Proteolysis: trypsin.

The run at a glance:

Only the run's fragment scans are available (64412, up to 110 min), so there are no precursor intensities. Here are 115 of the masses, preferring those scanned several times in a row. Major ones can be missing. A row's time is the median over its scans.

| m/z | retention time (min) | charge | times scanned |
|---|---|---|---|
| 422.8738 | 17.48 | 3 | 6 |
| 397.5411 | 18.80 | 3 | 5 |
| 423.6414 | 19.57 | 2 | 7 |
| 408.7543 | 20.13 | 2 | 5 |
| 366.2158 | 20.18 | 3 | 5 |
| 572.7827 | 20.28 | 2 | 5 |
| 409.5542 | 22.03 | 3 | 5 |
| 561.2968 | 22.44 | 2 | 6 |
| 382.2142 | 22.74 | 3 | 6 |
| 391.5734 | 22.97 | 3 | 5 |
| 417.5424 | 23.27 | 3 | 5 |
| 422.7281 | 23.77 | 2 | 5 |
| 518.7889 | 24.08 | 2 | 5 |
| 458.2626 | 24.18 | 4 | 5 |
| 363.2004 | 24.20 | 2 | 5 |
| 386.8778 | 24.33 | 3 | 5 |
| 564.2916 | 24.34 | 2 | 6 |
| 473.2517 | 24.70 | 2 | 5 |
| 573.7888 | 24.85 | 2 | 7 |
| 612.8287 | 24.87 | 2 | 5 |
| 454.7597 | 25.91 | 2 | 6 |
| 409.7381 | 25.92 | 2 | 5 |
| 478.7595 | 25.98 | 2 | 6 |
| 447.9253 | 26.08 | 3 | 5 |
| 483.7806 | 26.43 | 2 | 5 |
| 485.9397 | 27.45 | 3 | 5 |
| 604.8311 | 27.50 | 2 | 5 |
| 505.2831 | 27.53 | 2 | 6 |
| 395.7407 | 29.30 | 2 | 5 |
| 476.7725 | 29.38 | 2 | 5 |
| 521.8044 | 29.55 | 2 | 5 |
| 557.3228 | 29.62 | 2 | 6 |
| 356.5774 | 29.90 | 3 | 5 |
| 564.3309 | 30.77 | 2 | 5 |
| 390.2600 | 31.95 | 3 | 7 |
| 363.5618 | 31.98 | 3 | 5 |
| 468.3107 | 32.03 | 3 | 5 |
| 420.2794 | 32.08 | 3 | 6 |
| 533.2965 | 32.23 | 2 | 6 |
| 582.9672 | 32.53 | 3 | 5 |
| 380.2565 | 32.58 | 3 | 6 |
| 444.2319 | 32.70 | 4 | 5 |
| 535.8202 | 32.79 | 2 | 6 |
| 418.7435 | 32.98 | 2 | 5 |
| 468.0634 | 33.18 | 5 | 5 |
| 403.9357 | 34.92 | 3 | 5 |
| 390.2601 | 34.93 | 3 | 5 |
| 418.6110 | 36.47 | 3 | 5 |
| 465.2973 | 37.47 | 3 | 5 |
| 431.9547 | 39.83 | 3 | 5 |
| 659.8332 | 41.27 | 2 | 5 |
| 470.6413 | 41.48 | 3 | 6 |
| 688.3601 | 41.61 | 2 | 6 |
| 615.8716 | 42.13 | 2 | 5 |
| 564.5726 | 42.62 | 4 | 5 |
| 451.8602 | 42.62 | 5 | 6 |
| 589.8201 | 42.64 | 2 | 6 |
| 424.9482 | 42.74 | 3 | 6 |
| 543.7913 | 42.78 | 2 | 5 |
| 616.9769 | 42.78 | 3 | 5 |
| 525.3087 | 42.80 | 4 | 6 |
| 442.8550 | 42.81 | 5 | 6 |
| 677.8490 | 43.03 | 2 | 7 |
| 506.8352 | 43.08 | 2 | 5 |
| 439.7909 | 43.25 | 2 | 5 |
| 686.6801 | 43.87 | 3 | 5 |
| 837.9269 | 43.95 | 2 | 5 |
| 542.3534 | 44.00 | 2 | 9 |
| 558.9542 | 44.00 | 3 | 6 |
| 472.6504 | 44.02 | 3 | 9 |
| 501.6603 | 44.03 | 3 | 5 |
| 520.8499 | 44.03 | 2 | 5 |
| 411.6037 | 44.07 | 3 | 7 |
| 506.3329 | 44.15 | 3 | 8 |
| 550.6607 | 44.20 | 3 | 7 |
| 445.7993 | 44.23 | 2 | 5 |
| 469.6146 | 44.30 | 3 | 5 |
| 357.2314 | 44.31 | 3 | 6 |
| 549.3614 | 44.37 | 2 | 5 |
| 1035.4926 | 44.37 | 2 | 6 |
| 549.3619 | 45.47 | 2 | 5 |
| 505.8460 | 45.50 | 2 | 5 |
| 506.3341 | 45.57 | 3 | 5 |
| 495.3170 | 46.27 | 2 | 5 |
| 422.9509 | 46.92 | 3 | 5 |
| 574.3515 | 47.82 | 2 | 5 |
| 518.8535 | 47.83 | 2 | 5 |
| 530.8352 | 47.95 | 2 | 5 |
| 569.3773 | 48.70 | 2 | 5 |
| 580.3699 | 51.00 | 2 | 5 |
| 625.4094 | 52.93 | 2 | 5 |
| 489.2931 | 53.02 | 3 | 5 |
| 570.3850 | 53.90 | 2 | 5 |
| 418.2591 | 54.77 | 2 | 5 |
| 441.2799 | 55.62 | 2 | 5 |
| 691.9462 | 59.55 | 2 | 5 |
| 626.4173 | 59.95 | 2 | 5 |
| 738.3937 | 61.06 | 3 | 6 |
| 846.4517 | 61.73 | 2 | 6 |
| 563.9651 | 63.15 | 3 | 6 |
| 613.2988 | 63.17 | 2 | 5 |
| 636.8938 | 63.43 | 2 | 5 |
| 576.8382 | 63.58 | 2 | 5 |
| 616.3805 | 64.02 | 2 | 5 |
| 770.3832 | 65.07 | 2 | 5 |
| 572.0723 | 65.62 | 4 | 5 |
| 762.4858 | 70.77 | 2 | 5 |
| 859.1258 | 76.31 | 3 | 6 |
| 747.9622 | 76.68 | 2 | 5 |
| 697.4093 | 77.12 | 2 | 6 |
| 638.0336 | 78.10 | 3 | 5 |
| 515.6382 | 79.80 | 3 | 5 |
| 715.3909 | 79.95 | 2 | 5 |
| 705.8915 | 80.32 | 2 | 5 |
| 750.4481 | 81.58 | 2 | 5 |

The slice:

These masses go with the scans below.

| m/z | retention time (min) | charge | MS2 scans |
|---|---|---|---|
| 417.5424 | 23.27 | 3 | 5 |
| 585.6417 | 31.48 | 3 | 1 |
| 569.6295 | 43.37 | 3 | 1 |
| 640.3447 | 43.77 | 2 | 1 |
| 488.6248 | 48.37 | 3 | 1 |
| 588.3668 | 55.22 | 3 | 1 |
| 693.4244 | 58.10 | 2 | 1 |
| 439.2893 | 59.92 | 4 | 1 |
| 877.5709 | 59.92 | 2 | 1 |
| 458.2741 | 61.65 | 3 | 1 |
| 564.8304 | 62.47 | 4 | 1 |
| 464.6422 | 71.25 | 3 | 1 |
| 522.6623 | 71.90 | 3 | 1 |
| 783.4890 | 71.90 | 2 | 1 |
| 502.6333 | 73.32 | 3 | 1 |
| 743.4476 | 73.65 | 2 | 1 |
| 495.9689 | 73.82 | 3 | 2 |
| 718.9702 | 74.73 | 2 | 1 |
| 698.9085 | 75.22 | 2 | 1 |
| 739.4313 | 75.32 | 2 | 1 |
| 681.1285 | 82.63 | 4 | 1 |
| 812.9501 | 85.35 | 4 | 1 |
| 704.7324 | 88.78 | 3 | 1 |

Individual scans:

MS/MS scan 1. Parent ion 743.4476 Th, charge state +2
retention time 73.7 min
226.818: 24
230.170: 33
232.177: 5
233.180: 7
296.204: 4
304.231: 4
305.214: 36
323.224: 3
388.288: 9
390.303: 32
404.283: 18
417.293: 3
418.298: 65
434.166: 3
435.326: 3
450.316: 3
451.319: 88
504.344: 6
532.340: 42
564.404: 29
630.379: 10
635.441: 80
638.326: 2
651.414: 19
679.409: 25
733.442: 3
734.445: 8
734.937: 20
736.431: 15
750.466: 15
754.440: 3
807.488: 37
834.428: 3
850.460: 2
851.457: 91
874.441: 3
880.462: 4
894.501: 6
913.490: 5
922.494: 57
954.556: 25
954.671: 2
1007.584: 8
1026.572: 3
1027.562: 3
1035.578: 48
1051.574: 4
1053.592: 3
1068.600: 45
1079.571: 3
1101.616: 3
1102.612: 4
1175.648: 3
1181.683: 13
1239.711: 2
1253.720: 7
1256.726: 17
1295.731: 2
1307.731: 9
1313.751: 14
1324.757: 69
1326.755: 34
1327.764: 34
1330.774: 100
Possible identities:
- [TMTpro]-LNFGDAIK[TMTpro] - leaning
- [TMTpro]-INFGDAIK[TMTpro] - doubtful
Annotation (first sequence):
851.457 b5
451.319 y1
635.441 y3
418.298 b1
922.494 b6
1035.578 b7
1068.600 y7
532.340 b2
807.488 y5
305.214 intact tag
390.303 a1
564.404 y2
679.409 b3
954.556 y6
734.937 parent-NH3++
651.414 a3
750.466 y4
736.431 b4
734.445 parent-H2O++
1007.584 a7
504.344 a2
894.501 a6
1051.574 y7-NH3
434.166 int(NFGD)
834.428 b5-NH3
733.442 y4-NH3

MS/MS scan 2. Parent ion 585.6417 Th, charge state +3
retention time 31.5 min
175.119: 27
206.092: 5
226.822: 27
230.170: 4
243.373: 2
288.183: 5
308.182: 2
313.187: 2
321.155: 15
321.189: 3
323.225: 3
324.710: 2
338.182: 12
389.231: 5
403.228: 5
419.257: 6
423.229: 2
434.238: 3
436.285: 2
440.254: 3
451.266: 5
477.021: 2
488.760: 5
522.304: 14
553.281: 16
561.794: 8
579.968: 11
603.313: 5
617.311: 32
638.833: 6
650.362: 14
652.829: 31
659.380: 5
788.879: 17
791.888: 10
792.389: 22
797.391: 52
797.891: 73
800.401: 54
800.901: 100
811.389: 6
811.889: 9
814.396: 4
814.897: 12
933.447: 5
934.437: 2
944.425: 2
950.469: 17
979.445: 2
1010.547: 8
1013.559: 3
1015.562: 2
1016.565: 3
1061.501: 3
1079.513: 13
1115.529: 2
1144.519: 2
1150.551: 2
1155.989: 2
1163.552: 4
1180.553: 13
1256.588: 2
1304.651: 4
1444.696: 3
Possible identities:
- [TMTpro]-NRTEGNEQAIYR - confident
Annotation:
617.311 b8++
652.829 b9++
175.119 y1
950.469 y8
553.281 b7++
321.155 y2-NH3
650.362 y5
522.304 y4
1180.553 y10
1079.513 y9
338.182 y2
579.968 parent-NH3+++
419.257 b1
451.266 y3
403.228 b4++
488.760 b6++
933.447 y8-NH3
288.183 b2++
659.380 b3-NH3
1304.651 b9
434.238 y3-NH3
1061.501 y9-H2O
423.229 b5-NH3++
313.187 int(QAI)

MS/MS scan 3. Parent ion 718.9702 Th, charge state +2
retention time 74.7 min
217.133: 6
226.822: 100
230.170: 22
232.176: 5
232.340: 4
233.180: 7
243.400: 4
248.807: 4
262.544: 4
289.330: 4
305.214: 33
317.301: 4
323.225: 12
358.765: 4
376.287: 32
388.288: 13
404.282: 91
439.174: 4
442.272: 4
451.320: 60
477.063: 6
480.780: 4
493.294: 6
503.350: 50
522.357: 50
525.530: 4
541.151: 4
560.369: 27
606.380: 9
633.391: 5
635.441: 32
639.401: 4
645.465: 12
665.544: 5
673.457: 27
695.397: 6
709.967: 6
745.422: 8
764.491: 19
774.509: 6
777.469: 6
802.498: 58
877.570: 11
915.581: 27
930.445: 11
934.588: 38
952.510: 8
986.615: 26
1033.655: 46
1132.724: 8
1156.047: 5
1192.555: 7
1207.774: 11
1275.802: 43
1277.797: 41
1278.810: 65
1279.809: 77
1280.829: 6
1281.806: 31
Possible identities:
- [TMTpro]-VVGLELAK[TMTpro] - confident
Annotation:
404.282 b1
451.320 y1
802.498 b5
522.357 y2
503.350 b2
1033.655 y7
934.588 y6
305.214 intact tag
635.441 y3
376.287 a1
560.369 b3
673.457 b4
915.581 b6
986.615 b7
645.465 a4
877.570 y5
709.967 parent-H2O++

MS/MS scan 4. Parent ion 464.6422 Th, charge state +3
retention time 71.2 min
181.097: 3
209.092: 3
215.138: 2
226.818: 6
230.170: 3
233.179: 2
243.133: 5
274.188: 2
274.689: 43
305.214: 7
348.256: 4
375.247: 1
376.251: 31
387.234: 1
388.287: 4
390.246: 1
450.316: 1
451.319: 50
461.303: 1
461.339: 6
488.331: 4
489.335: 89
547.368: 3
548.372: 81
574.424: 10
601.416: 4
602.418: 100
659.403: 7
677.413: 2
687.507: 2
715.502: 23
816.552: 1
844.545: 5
Possible identities:
- [TMTpro]-ALILEPK[TMTpro] - confident
Annotation:
602.418 b3
489.335 b2
548.372 y2
451.319 y1
274.689 y2++
376.251 b1
715.502 b4
574.424 a3
659.403 y3-H2O
305.214 intact tag
461.339 a2
844.545 b5
243.133 int(LE)
348.256 a1
677.413 y3
215.138 int(LE-CO)
687.507 a4
816.552 a5

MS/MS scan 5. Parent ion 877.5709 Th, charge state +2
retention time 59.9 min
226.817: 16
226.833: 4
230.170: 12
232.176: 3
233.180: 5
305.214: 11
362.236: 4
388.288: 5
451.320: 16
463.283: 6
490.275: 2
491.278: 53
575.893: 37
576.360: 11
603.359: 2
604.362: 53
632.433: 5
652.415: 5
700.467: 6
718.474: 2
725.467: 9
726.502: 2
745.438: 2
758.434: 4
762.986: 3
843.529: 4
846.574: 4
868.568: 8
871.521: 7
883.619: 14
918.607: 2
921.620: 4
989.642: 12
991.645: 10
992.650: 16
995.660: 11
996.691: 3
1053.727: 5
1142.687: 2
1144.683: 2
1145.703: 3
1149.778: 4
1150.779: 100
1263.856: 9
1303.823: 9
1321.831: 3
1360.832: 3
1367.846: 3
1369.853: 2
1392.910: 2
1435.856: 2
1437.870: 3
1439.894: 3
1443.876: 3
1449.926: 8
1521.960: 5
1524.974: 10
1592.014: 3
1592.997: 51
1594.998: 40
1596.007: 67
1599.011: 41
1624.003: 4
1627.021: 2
Possible identities:
- [TMTpro]-GEIPGLK[TMTpro]K[TMTpro] - confident
Annotation:
1150.779 y5
604.362 b3
491.278 b2
575.893 y5++
451.320 y1
883.619 y2
305.214 intact tag
1303.823 b7
1263.856 y6
868.568 parent-H2O++
871.521 b6
463.283 a2
700.467 int(PGLK[TMTpro])
652.415 b7++
1053.727 y4
632.433 y6++
362.236 b1
758.434 b5
843.529 a6
1392.910 y7

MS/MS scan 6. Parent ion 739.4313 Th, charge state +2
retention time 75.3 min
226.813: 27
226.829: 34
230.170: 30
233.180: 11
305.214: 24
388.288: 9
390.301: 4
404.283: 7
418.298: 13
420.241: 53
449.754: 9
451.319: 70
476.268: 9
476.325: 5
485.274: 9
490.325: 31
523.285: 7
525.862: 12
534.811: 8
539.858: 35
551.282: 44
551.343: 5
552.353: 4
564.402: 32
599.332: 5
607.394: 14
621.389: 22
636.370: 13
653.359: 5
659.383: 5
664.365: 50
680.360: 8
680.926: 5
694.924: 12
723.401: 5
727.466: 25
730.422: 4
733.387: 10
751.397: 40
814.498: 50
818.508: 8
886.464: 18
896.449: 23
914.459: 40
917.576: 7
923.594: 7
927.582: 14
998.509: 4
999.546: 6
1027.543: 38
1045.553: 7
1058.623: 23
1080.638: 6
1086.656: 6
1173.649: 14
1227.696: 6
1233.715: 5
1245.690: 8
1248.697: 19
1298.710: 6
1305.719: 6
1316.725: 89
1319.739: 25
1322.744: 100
Possible identities:
- [TMTpro]-DMISYLK[TMTpro] - confident
Annotation:
451.319 y1
420.241 b1
814.498 y4
664.365 b3
551.282 b2
751.397 b4
914.459 b5
1027.543 b6
564.402 y2
727.466 y3
305.214 intact tag
896.449 b5-H2O
1058.623 y6
886.464 a5
927.582 y5
636.370 a3
733.387 b4-H2O
523.285 a2
999.546 a6
723.401 a4
730.422 parent-H2O++

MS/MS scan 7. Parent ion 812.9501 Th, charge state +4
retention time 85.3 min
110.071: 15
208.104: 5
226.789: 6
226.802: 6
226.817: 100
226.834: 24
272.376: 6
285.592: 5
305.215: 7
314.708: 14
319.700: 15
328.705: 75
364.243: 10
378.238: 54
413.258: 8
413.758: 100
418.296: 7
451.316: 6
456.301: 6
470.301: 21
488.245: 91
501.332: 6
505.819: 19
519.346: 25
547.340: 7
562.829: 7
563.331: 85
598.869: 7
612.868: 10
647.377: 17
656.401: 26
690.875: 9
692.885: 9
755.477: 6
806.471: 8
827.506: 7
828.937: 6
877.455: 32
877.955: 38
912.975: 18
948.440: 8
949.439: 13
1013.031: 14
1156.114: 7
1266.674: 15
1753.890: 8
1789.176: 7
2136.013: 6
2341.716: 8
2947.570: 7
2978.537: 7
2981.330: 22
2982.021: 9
Possible identities:
- [TMTpro]-ITHVALADVSLAPFEK[TMTpro]PFTDPSER - confident
Annotation:
413.758 b5++
488.245 y4
563.331 b8++
328.705 b3++
378.238 b4++
877.955 y12++ isotope
877.455 y12++
656.401 b3
519.346 b2
470.301 b6++
505.819 b7++
912.975 y13++
647.377 b10-H2O++
110.071 imm. H
319.700 b3-H2O++
1013.031 y15++
612.868 b9++
690.875 y9++
806.471 int(PFEK[TMTpro])
1753.890 y12
948.440 y8
305.215 intact tag
418.296 b1
501.332 b2-H2O
755.477 b4
828.937 y11++

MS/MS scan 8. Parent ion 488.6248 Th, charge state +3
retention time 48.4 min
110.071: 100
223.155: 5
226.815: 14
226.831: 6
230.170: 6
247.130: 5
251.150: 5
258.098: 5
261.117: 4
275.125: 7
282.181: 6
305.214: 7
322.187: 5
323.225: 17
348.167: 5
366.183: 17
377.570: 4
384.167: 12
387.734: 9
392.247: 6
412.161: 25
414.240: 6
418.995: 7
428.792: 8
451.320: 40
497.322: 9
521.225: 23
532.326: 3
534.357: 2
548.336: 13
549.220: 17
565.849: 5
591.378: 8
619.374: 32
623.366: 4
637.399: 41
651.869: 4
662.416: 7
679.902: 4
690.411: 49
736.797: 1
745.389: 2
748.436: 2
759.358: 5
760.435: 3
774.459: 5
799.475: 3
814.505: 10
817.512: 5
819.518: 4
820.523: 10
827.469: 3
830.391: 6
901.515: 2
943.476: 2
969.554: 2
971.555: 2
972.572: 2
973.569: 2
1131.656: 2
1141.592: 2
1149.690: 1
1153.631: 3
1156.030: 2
Possible identities:
- [TMTpro]-SVGAAHWK[TMTpro] - confident
Annotation:
110.071 imm. H
690.411 b5
637.399 y2
451.320 y1
619.374 b4
548.336 b3
387.734 y3++
591.378 a4
305.214 intact tag
662.416 a5
414.240 b6++
392.247 b1
774.459 y3
827.469 b6
799.475 a6

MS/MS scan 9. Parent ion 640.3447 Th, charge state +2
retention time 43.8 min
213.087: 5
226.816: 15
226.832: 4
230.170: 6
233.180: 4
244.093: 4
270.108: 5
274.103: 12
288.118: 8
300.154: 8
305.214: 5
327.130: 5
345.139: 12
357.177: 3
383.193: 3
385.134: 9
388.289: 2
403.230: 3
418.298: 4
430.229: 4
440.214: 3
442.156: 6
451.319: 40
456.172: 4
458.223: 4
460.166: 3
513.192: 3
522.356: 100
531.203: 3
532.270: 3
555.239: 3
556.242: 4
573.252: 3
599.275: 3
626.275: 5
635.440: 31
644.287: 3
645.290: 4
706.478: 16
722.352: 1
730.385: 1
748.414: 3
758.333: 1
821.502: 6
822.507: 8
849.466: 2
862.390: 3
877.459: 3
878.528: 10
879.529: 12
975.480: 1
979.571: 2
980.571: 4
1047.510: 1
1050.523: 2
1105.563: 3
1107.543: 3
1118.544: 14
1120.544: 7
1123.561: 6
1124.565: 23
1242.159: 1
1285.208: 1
Possible identities:
- [TMTpro]-LSNEEIDR - tentative
Annotation:
305.214 intact tag
418.298 b1
877.459 b5
532.270 y4
748.414 b4
403.230 y3
1105.563 b7
644.287 y5-NH3
862.390 y7
849.466 a5
758.333 y6-NH3

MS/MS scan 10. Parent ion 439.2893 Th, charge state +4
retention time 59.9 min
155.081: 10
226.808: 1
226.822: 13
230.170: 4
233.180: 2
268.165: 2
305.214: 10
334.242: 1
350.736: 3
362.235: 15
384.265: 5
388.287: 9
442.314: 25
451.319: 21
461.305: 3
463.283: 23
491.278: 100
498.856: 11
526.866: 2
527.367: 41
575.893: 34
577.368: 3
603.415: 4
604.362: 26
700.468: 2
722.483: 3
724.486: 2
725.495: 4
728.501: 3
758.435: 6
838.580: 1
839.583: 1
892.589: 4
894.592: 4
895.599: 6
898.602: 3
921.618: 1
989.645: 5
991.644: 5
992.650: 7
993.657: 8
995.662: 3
The same neutral mass as scan 5, at another charge and at about the same time. Shared peaks include scan 5's b1, b2, b3, b5, y1 and y5++.
Possible identities:
- [TMTpro]-GEIPGLK[TMTpro]K[TMTpro] - confident
Annotation:
491.278 b2
527.367 y4++
575.893 y5++
604.362 b3
442.314 y2++
463.283 a2
451.319 y1
362.235 b1
498.856 y3++
155.081 int(PG)
305.214 intact tag
758.435 b5
384.265 y5+++
603.415 int(GLK[TMTpro])
268.165 int(IPG)
700.468 int(PGLK[TMTpro])
334.242 a1

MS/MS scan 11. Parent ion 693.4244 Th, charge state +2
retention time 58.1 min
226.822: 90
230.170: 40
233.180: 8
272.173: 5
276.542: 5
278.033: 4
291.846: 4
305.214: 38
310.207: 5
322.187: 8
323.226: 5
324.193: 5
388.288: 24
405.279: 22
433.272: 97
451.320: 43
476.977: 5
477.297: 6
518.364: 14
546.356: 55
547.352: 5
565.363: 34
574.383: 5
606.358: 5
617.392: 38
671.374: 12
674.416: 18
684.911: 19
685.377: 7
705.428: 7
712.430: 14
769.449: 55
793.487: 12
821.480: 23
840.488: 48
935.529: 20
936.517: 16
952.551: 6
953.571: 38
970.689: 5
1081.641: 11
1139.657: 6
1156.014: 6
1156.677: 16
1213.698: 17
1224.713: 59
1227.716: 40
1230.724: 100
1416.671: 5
Possible identities:
- [TMTpro]-QIAGFNK[TMTpro] - confident
Annotation:
433.272 b1
769.449 y4
546.356 b2
840.488 y5
451.320 y1
617.392 b3
953.571 y6
305.214 intact tag
565.363 y2
821.480 b5
405.279 a1
935.529 b6
684.911 parent-NH3++
674.416 b4
712.430 y3
518.364 a2
793.487 a5
547.352 y2-H2O

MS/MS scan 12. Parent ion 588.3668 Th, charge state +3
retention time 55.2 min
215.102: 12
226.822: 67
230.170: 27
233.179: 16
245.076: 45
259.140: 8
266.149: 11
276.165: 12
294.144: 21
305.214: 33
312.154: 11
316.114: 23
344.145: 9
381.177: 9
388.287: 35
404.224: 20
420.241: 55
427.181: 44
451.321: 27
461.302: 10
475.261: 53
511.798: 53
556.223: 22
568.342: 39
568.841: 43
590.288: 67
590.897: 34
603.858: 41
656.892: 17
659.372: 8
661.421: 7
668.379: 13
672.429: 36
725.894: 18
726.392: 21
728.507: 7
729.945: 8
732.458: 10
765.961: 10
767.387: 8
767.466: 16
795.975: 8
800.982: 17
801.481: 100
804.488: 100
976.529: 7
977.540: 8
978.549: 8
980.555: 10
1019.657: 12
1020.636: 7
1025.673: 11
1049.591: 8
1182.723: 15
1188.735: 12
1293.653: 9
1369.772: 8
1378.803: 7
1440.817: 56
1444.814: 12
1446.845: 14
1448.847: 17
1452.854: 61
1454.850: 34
Possible identities:
- [TMTpro]-DYPSLK[TMTpro]K[TMTpro] - fairly confident
Annotation:
420.241 b1
672.429 y6++
590.897 y5++
305.214 intact tag
451.321 y1
656.892 b6++
767.387 b4

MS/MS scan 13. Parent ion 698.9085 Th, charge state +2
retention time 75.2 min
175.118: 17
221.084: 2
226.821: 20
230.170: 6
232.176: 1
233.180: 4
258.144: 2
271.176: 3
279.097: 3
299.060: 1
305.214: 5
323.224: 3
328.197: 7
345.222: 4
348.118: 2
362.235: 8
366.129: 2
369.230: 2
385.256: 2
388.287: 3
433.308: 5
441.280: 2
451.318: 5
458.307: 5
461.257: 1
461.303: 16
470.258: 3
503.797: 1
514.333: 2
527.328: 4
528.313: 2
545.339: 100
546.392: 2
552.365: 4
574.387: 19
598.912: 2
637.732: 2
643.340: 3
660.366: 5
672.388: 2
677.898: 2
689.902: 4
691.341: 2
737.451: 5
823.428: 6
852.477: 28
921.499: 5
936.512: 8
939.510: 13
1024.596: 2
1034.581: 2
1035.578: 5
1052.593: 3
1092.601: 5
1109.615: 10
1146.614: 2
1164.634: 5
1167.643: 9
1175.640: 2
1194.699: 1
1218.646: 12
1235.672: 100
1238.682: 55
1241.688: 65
Possible identities:
- [TMTpro]-GVLYDSLGLR - confident
Annotation:
545.339 y5
852.477 b5
574.387 b3
175.118 y1
461.303 b2
939.510 b6
1109.615 b8
362.235 b1
936.512 y8
328.197 y3-NH3
823.428 y7
737.451 b4
1035.578 y9
660.366 y6
433.308 a2
305.214 intact tag
921.499 b6-H2O
458.307 y4
527.328 y5-H2O
689.902 parent-H2O++
345.222 y3
643.340 y6-NH3
1052.593 b7
279.097 int(YD)
271.176 y2-NH3
1024.596 a7
441.280 y4-NH3
258.144 int(SLG)
366.129 int(YDS)
528.313 y5-NH3
1034.581 b7-H2O
348.118 int(YDS-H2O)
546.392 a3

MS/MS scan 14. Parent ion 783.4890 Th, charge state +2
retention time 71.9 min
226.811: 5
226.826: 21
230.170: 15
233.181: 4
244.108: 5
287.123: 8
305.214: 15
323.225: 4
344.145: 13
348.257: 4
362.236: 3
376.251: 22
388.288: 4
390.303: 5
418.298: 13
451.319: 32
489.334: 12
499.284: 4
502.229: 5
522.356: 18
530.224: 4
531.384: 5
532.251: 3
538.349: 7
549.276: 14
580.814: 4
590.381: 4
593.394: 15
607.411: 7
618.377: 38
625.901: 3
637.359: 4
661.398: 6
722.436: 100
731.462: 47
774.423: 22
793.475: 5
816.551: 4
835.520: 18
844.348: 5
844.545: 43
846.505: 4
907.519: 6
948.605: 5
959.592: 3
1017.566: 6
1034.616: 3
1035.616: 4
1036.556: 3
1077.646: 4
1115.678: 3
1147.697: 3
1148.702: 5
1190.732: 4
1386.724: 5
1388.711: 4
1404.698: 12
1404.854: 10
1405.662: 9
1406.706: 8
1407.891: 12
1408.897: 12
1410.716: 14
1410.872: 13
Possible identities:
- [TMTpro]-ALEIIPSSK[TMTpro] - confident
Annotation:
722.436 y4
731.462 b4
844.545 b5
618.377 b3
451.319 y1
376.251 b1
835.520 y5
305.214 intact tag
489.334 b2
538.349 y2
948.605 y6
1077.646 y7
1190.732 y8
590.381 a3
816.551 a5
348.257 a1

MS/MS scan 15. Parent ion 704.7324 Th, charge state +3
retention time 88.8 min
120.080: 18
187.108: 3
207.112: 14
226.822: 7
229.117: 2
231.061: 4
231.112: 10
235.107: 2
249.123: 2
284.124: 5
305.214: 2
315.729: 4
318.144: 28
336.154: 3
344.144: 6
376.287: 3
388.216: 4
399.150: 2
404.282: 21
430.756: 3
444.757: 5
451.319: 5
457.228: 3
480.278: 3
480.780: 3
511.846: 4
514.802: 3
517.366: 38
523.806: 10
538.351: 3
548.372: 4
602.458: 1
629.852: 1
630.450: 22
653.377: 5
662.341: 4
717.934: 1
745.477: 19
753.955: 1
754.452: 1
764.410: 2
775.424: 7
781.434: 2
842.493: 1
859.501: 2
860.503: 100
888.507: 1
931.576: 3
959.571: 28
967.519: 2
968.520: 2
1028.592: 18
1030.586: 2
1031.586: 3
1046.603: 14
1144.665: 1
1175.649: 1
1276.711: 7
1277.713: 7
Possible identities:
- [TMTpro]-QDNLLAAIWQDSK[TMTpro] as its M+2 isotope - fairly confident
Annotation:
775.424 b4
451.319 y1
653.377 y3
662.341 b3
1031.586 b7 isotope
538.351 y2
305.214 intact tag
1030.586 b7
968.520 y5 isotope
781.434 y4
967.519 y5
764.410 y4-NH3
888.507 b5

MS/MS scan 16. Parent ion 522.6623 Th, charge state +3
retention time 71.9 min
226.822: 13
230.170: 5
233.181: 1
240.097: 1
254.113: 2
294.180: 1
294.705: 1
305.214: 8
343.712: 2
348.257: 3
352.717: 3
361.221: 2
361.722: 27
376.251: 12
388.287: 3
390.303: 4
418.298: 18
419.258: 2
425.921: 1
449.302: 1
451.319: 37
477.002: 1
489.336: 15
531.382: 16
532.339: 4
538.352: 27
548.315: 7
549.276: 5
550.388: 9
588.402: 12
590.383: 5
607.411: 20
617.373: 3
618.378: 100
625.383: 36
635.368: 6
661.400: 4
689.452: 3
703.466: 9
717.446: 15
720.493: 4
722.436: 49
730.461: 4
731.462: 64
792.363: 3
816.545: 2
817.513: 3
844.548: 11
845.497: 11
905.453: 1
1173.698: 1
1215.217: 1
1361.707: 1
Same neutral mass as scan 14, at another charge and at about the same time. The peaks in common include scan 14's b1, b2, b3, b4, b5, y1, y2 and y4.
Possible identities:
- [TMTpro]-ALEIIPSSK[TMTpro] - confident
Annotation:
618.378 b3
731.462 b4
722.436 y4
451.319 y1
625.383 y3
538.352 y2
361.722 y4++
489.336 b2
376.251 b1
844.548 b5
703.466 a4
305.214 intact tag
590.383 a3
348.257 a1
817.513 y5-H2O
352.717 y4-H2O++
816.545 a5
1173.698 y8-NH3
Probable co-eluting peptide: [TMTpro]-IIGEQLGVK[TMTpro] [z=3] - b2 531.382, y2 550.388, b3 588.402, y3 607.411, b4 717.446, y4 720.493

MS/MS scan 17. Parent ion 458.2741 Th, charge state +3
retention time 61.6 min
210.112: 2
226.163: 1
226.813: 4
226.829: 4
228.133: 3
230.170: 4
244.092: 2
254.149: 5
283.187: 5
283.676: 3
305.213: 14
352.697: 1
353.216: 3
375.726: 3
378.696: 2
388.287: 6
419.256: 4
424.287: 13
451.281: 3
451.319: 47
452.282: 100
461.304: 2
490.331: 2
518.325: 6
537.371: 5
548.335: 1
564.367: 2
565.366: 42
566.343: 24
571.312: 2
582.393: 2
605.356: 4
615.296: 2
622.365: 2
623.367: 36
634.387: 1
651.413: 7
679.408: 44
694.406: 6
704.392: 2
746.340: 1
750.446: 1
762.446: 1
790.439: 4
Possible identities:
- [TMTpro]-FLNAGDK[TMTpro] - confident
Annotation:
452.282 b1
451.319 y1
679.408 b3
565.366 b2
623.367 y3
566.343 y2
305.213 intact tag
424.287 a1
651.413 a3
694.406 y4
537.371 a2
790.439 b5-NH3
605.356 y3-H2O
228.133 int(LN)
283.676 y2++
244.092 int(AGD)
226.163 y1++
548.335 y2-H2O
750.446 b4

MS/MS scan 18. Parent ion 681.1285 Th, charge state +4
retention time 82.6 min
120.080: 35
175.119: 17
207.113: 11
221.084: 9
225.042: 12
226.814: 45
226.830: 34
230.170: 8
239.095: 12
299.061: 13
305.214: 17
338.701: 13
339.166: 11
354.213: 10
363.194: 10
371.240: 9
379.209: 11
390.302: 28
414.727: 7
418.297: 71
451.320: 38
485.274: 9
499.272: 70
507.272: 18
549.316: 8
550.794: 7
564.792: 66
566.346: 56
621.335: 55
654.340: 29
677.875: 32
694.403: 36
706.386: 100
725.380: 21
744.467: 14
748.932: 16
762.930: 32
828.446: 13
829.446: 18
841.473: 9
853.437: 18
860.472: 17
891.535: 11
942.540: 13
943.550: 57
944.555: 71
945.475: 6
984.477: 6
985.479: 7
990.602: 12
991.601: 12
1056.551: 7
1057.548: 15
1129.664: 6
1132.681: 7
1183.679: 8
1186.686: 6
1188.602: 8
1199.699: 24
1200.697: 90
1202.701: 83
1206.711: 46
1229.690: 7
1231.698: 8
Possible identities:
- [TMTpro]-QAEQVHMLLGLPTASFQDK[TMTpro] - confident
Annotation:
706.386 b10++
499.272 b6++
564.792 b7++
566.346 y2
621.335 b8++
451.320 y1
694.403 y3
120.080 imm. F
762.930 b11++
677.875 b9++
305.214 intact tag
860.472 b5
338.701 y3-H2O++
841.473 y4
549.316 y2-NH3
550.794 y7++
Probable co-eluting peptide: [TMTpro]-SDFAQMLDAHANFLR [z=3] - y1 175.119, b2 507.272, b3 654.340, b4 725.380, y7 828.446, b5 853.437, b6 984.477, y9 1056.551

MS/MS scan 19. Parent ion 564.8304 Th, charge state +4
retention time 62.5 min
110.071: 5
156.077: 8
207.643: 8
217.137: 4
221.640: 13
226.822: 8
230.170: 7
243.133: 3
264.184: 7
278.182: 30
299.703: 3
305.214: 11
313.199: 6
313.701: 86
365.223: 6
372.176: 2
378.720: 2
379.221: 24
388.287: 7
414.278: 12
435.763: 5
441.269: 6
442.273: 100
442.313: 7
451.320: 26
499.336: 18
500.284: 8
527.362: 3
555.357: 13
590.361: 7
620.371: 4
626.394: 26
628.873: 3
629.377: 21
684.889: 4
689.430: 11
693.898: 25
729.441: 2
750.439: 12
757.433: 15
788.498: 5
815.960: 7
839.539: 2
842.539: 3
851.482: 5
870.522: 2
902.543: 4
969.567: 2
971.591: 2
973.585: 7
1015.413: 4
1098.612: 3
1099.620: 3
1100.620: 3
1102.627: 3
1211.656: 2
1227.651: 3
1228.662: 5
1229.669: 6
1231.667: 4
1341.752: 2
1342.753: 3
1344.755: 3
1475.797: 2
Possible identities:
- [TMTpro]-HIAMLEEMNK[TMTpro]K[TMTpro] - confident
Annotation:
442.273 b1
313.701 b3++
278.182 b2++
626.394 b3
451.320 y1
693.898 y6++
379.221 b4++
629.377 y5++
499.336 y3++
757.433 b4
221.640 b1++
555.357 b2
750.439 y7++
414.278 a1
305.214 intact tag
500.284 b6++
815.960 y8++
442.313 y2++
435.763 b5++
851.482 y9++
110.071 imm. H
620.371 y5-H2O++
684.889 y6-H2O++
243.133 int(LE)
527.362 a2
870.522 b5
729.441 a4
372.176 int(LEE)

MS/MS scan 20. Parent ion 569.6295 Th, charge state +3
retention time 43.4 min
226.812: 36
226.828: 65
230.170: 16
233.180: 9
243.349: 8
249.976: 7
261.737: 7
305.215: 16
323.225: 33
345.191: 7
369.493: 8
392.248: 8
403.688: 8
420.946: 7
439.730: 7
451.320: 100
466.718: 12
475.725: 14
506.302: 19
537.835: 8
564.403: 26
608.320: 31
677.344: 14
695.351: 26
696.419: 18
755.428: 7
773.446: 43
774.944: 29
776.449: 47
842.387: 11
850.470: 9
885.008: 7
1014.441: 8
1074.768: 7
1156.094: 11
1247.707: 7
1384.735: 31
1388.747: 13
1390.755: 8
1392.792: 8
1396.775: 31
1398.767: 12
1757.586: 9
Possible identities:
- [TMTpro]-STDSM[Oxidation]GDELK[TMTpro] - confident
Annotation:
451.320 y1
608.320 b3
564.403 y2
695.351 b4
305.215 intact tag
677.344 b4-H2O
842.387 b5
392.248 b1
1014.441 b7

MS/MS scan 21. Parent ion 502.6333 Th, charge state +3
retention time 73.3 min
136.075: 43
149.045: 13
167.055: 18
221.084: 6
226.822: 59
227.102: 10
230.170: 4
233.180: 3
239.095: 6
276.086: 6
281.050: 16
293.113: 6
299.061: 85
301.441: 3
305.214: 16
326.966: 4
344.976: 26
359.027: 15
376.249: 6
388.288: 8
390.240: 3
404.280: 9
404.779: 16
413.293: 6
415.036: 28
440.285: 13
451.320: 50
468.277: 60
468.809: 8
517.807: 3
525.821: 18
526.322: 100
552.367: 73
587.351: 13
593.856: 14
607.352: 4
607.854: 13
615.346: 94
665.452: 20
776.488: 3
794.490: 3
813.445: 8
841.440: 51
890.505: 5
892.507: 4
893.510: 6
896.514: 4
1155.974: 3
Possible identities:
- [TMTpro]-YFPEITK[TMTpro] - confident
Annotation:
615.346 b2
552.367 y2
468.277 b1
841.440 b4
451.320 y1
136.075 imm. Y
665.452 y3
305.214 intact tag
440.285 a1
587.351 a2
227.102 int(PE)
813.445 a4
776.488 y4-H2O
794.490 y4

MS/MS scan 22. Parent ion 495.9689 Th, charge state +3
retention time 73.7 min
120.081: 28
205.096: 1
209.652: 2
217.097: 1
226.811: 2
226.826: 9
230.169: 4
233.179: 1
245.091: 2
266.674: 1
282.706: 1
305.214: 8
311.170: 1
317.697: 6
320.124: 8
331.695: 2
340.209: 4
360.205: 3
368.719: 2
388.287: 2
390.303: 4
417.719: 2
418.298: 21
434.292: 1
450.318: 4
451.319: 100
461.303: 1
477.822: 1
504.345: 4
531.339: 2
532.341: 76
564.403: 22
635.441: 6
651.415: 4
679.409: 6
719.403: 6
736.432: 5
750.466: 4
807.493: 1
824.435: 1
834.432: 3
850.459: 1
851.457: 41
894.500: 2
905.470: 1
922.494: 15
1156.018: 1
Possible identities:
- [TMTpro]-LNFGDAIK[TMTpro] - leaning
- [TMTpro]-INFGDAIK[TMTpro] - doubtful
Annotation (first sequence):
451.319 y1
532.341 b2
851.457 b5
120.081 imm. F
564.403 y2
418.298 b1
922.494 b6
305.214 intact tag
320.124 int(FGD)
719.403 b4-NH3
635.441 y3
679.409 b3
736.432 b4
504.345 a2
390.303 a1
750.466 y4
651.415 a3
834.432 b5-NH3
894.500 a6
905.470 b6-NH3
807.493 y5
205.096 int(FG)
434.292 y1-NH3
282.706 y2++

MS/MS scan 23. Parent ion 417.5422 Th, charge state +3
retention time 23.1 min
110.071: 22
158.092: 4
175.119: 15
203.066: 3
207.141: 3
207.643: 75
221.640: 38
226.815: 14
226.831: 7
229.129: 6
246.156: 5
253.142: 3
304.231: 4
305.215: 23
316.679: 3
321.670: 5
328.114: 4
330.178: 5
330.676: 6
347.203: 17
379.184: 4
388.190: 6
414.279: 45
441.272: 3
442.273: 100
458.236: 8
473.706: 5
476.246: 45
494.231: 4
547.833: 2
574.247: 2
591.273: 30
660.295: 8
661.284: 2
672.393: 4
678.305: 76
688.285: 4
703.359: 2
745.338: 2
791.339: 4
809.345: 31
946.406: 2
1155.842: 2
Possible identities:
- [TMTpro]-HMSDETAR - confident
Annotation:
442.273 b1
678.305 y6
414.279 a1
476.246 y4
221.640 b1++
809.345 y7
591.273 y5
305.215 intact tag
110.071 imm. H
347.203 y3
175.119 y1
458.236 y4-H2O
660.295 y6-H2O
388.190 b4++
229.129 y2-NH3
330.676 b3++
246.156 y2
330.178 y3-NH3
321.670 b3-H2O++
379.184 b4-H2O++
158.092 y1-NH3
791.339 y7-H2O
494.231 b6-H2O++
203.066 int(SD)
661.284 y6-NH3
574.247 y5-NH3

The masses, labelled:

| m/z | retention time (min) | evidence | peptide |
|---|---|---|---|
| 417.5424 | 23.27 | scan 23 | [TMTpro]-HMSDETAR |
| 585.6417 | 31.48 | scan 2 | [TMTpro]-NRTEGNEQAIYR |
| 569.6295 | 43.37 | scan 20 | [TMTpro]-STDSM[Oxidation]GDELK[TMTpro] |
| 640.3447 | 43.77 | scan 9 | [TMTpro]-LSNEEIDR (uncertain) |
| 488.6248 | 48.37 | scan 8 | [TMTpro]-SVGAAHWK[TMTpro] |
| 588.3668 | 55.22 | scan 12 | [TMTpro]-DYPSLK[TMTpro]K[TMTpro] |
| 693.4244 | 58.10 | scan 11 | [TMTpro]-QIAGFNK[TMTpro] |
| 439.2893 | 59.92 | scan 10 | [TMTpro]-GEIPGLK[TMTpro]K[TMTpro] |
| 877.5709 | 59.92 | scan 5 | [TMTpro]-GEIPGLK[TMTpro]K[TMTpro] |
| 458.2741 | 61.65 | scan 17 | [TMTpro]-FLNAGDK[TMTpro] |
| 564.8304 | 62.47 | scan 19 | [TMTpro]-HIAMLEEMNK[TMTpro]K[TMTpro] |
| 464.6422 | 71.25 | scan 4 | [TMTpro]-ALILEPK[TMTpro] |
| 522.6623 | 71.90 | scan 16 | [TMTpro]-ALEIIPSSK[TMTpro] |
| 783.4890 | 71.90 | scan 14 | [TMTpro]-ALEIIPSSK[TMTpro] |
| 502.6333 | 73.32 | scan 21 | [TMTpro]-YFPEITK[TMTpro] |
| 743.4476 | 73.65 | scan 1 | [TMTpro]-LNFGDAIK[TMTpro] (I or L uncertain) |
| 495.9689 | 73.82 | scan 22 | [TMTpro]-LNFGDAIK[TMTpro] (I or L uncertain) |
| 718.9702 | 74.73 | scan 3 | [TMTpro]-VVGLELAK[TMTpro] |
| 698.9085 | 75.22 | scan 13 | [TMTpro]-GVLYDSLGLR |
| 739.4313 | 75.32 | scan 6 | [TMTpro]-DMISYLK[TMTpro] |
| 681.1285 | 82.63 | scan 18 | [TMTpro]-QAEQVHMLLGLPTASFQDK[TMTpro] |
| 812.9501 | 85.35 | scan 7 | [TMTpro]-ITHVALADVSLAPFEK[TMTpro]PFTDPSER |
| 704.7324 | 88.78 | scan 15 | [TMTpro]-QDNLLAAIWQDSK[TMTpro] as its M+2 isotope |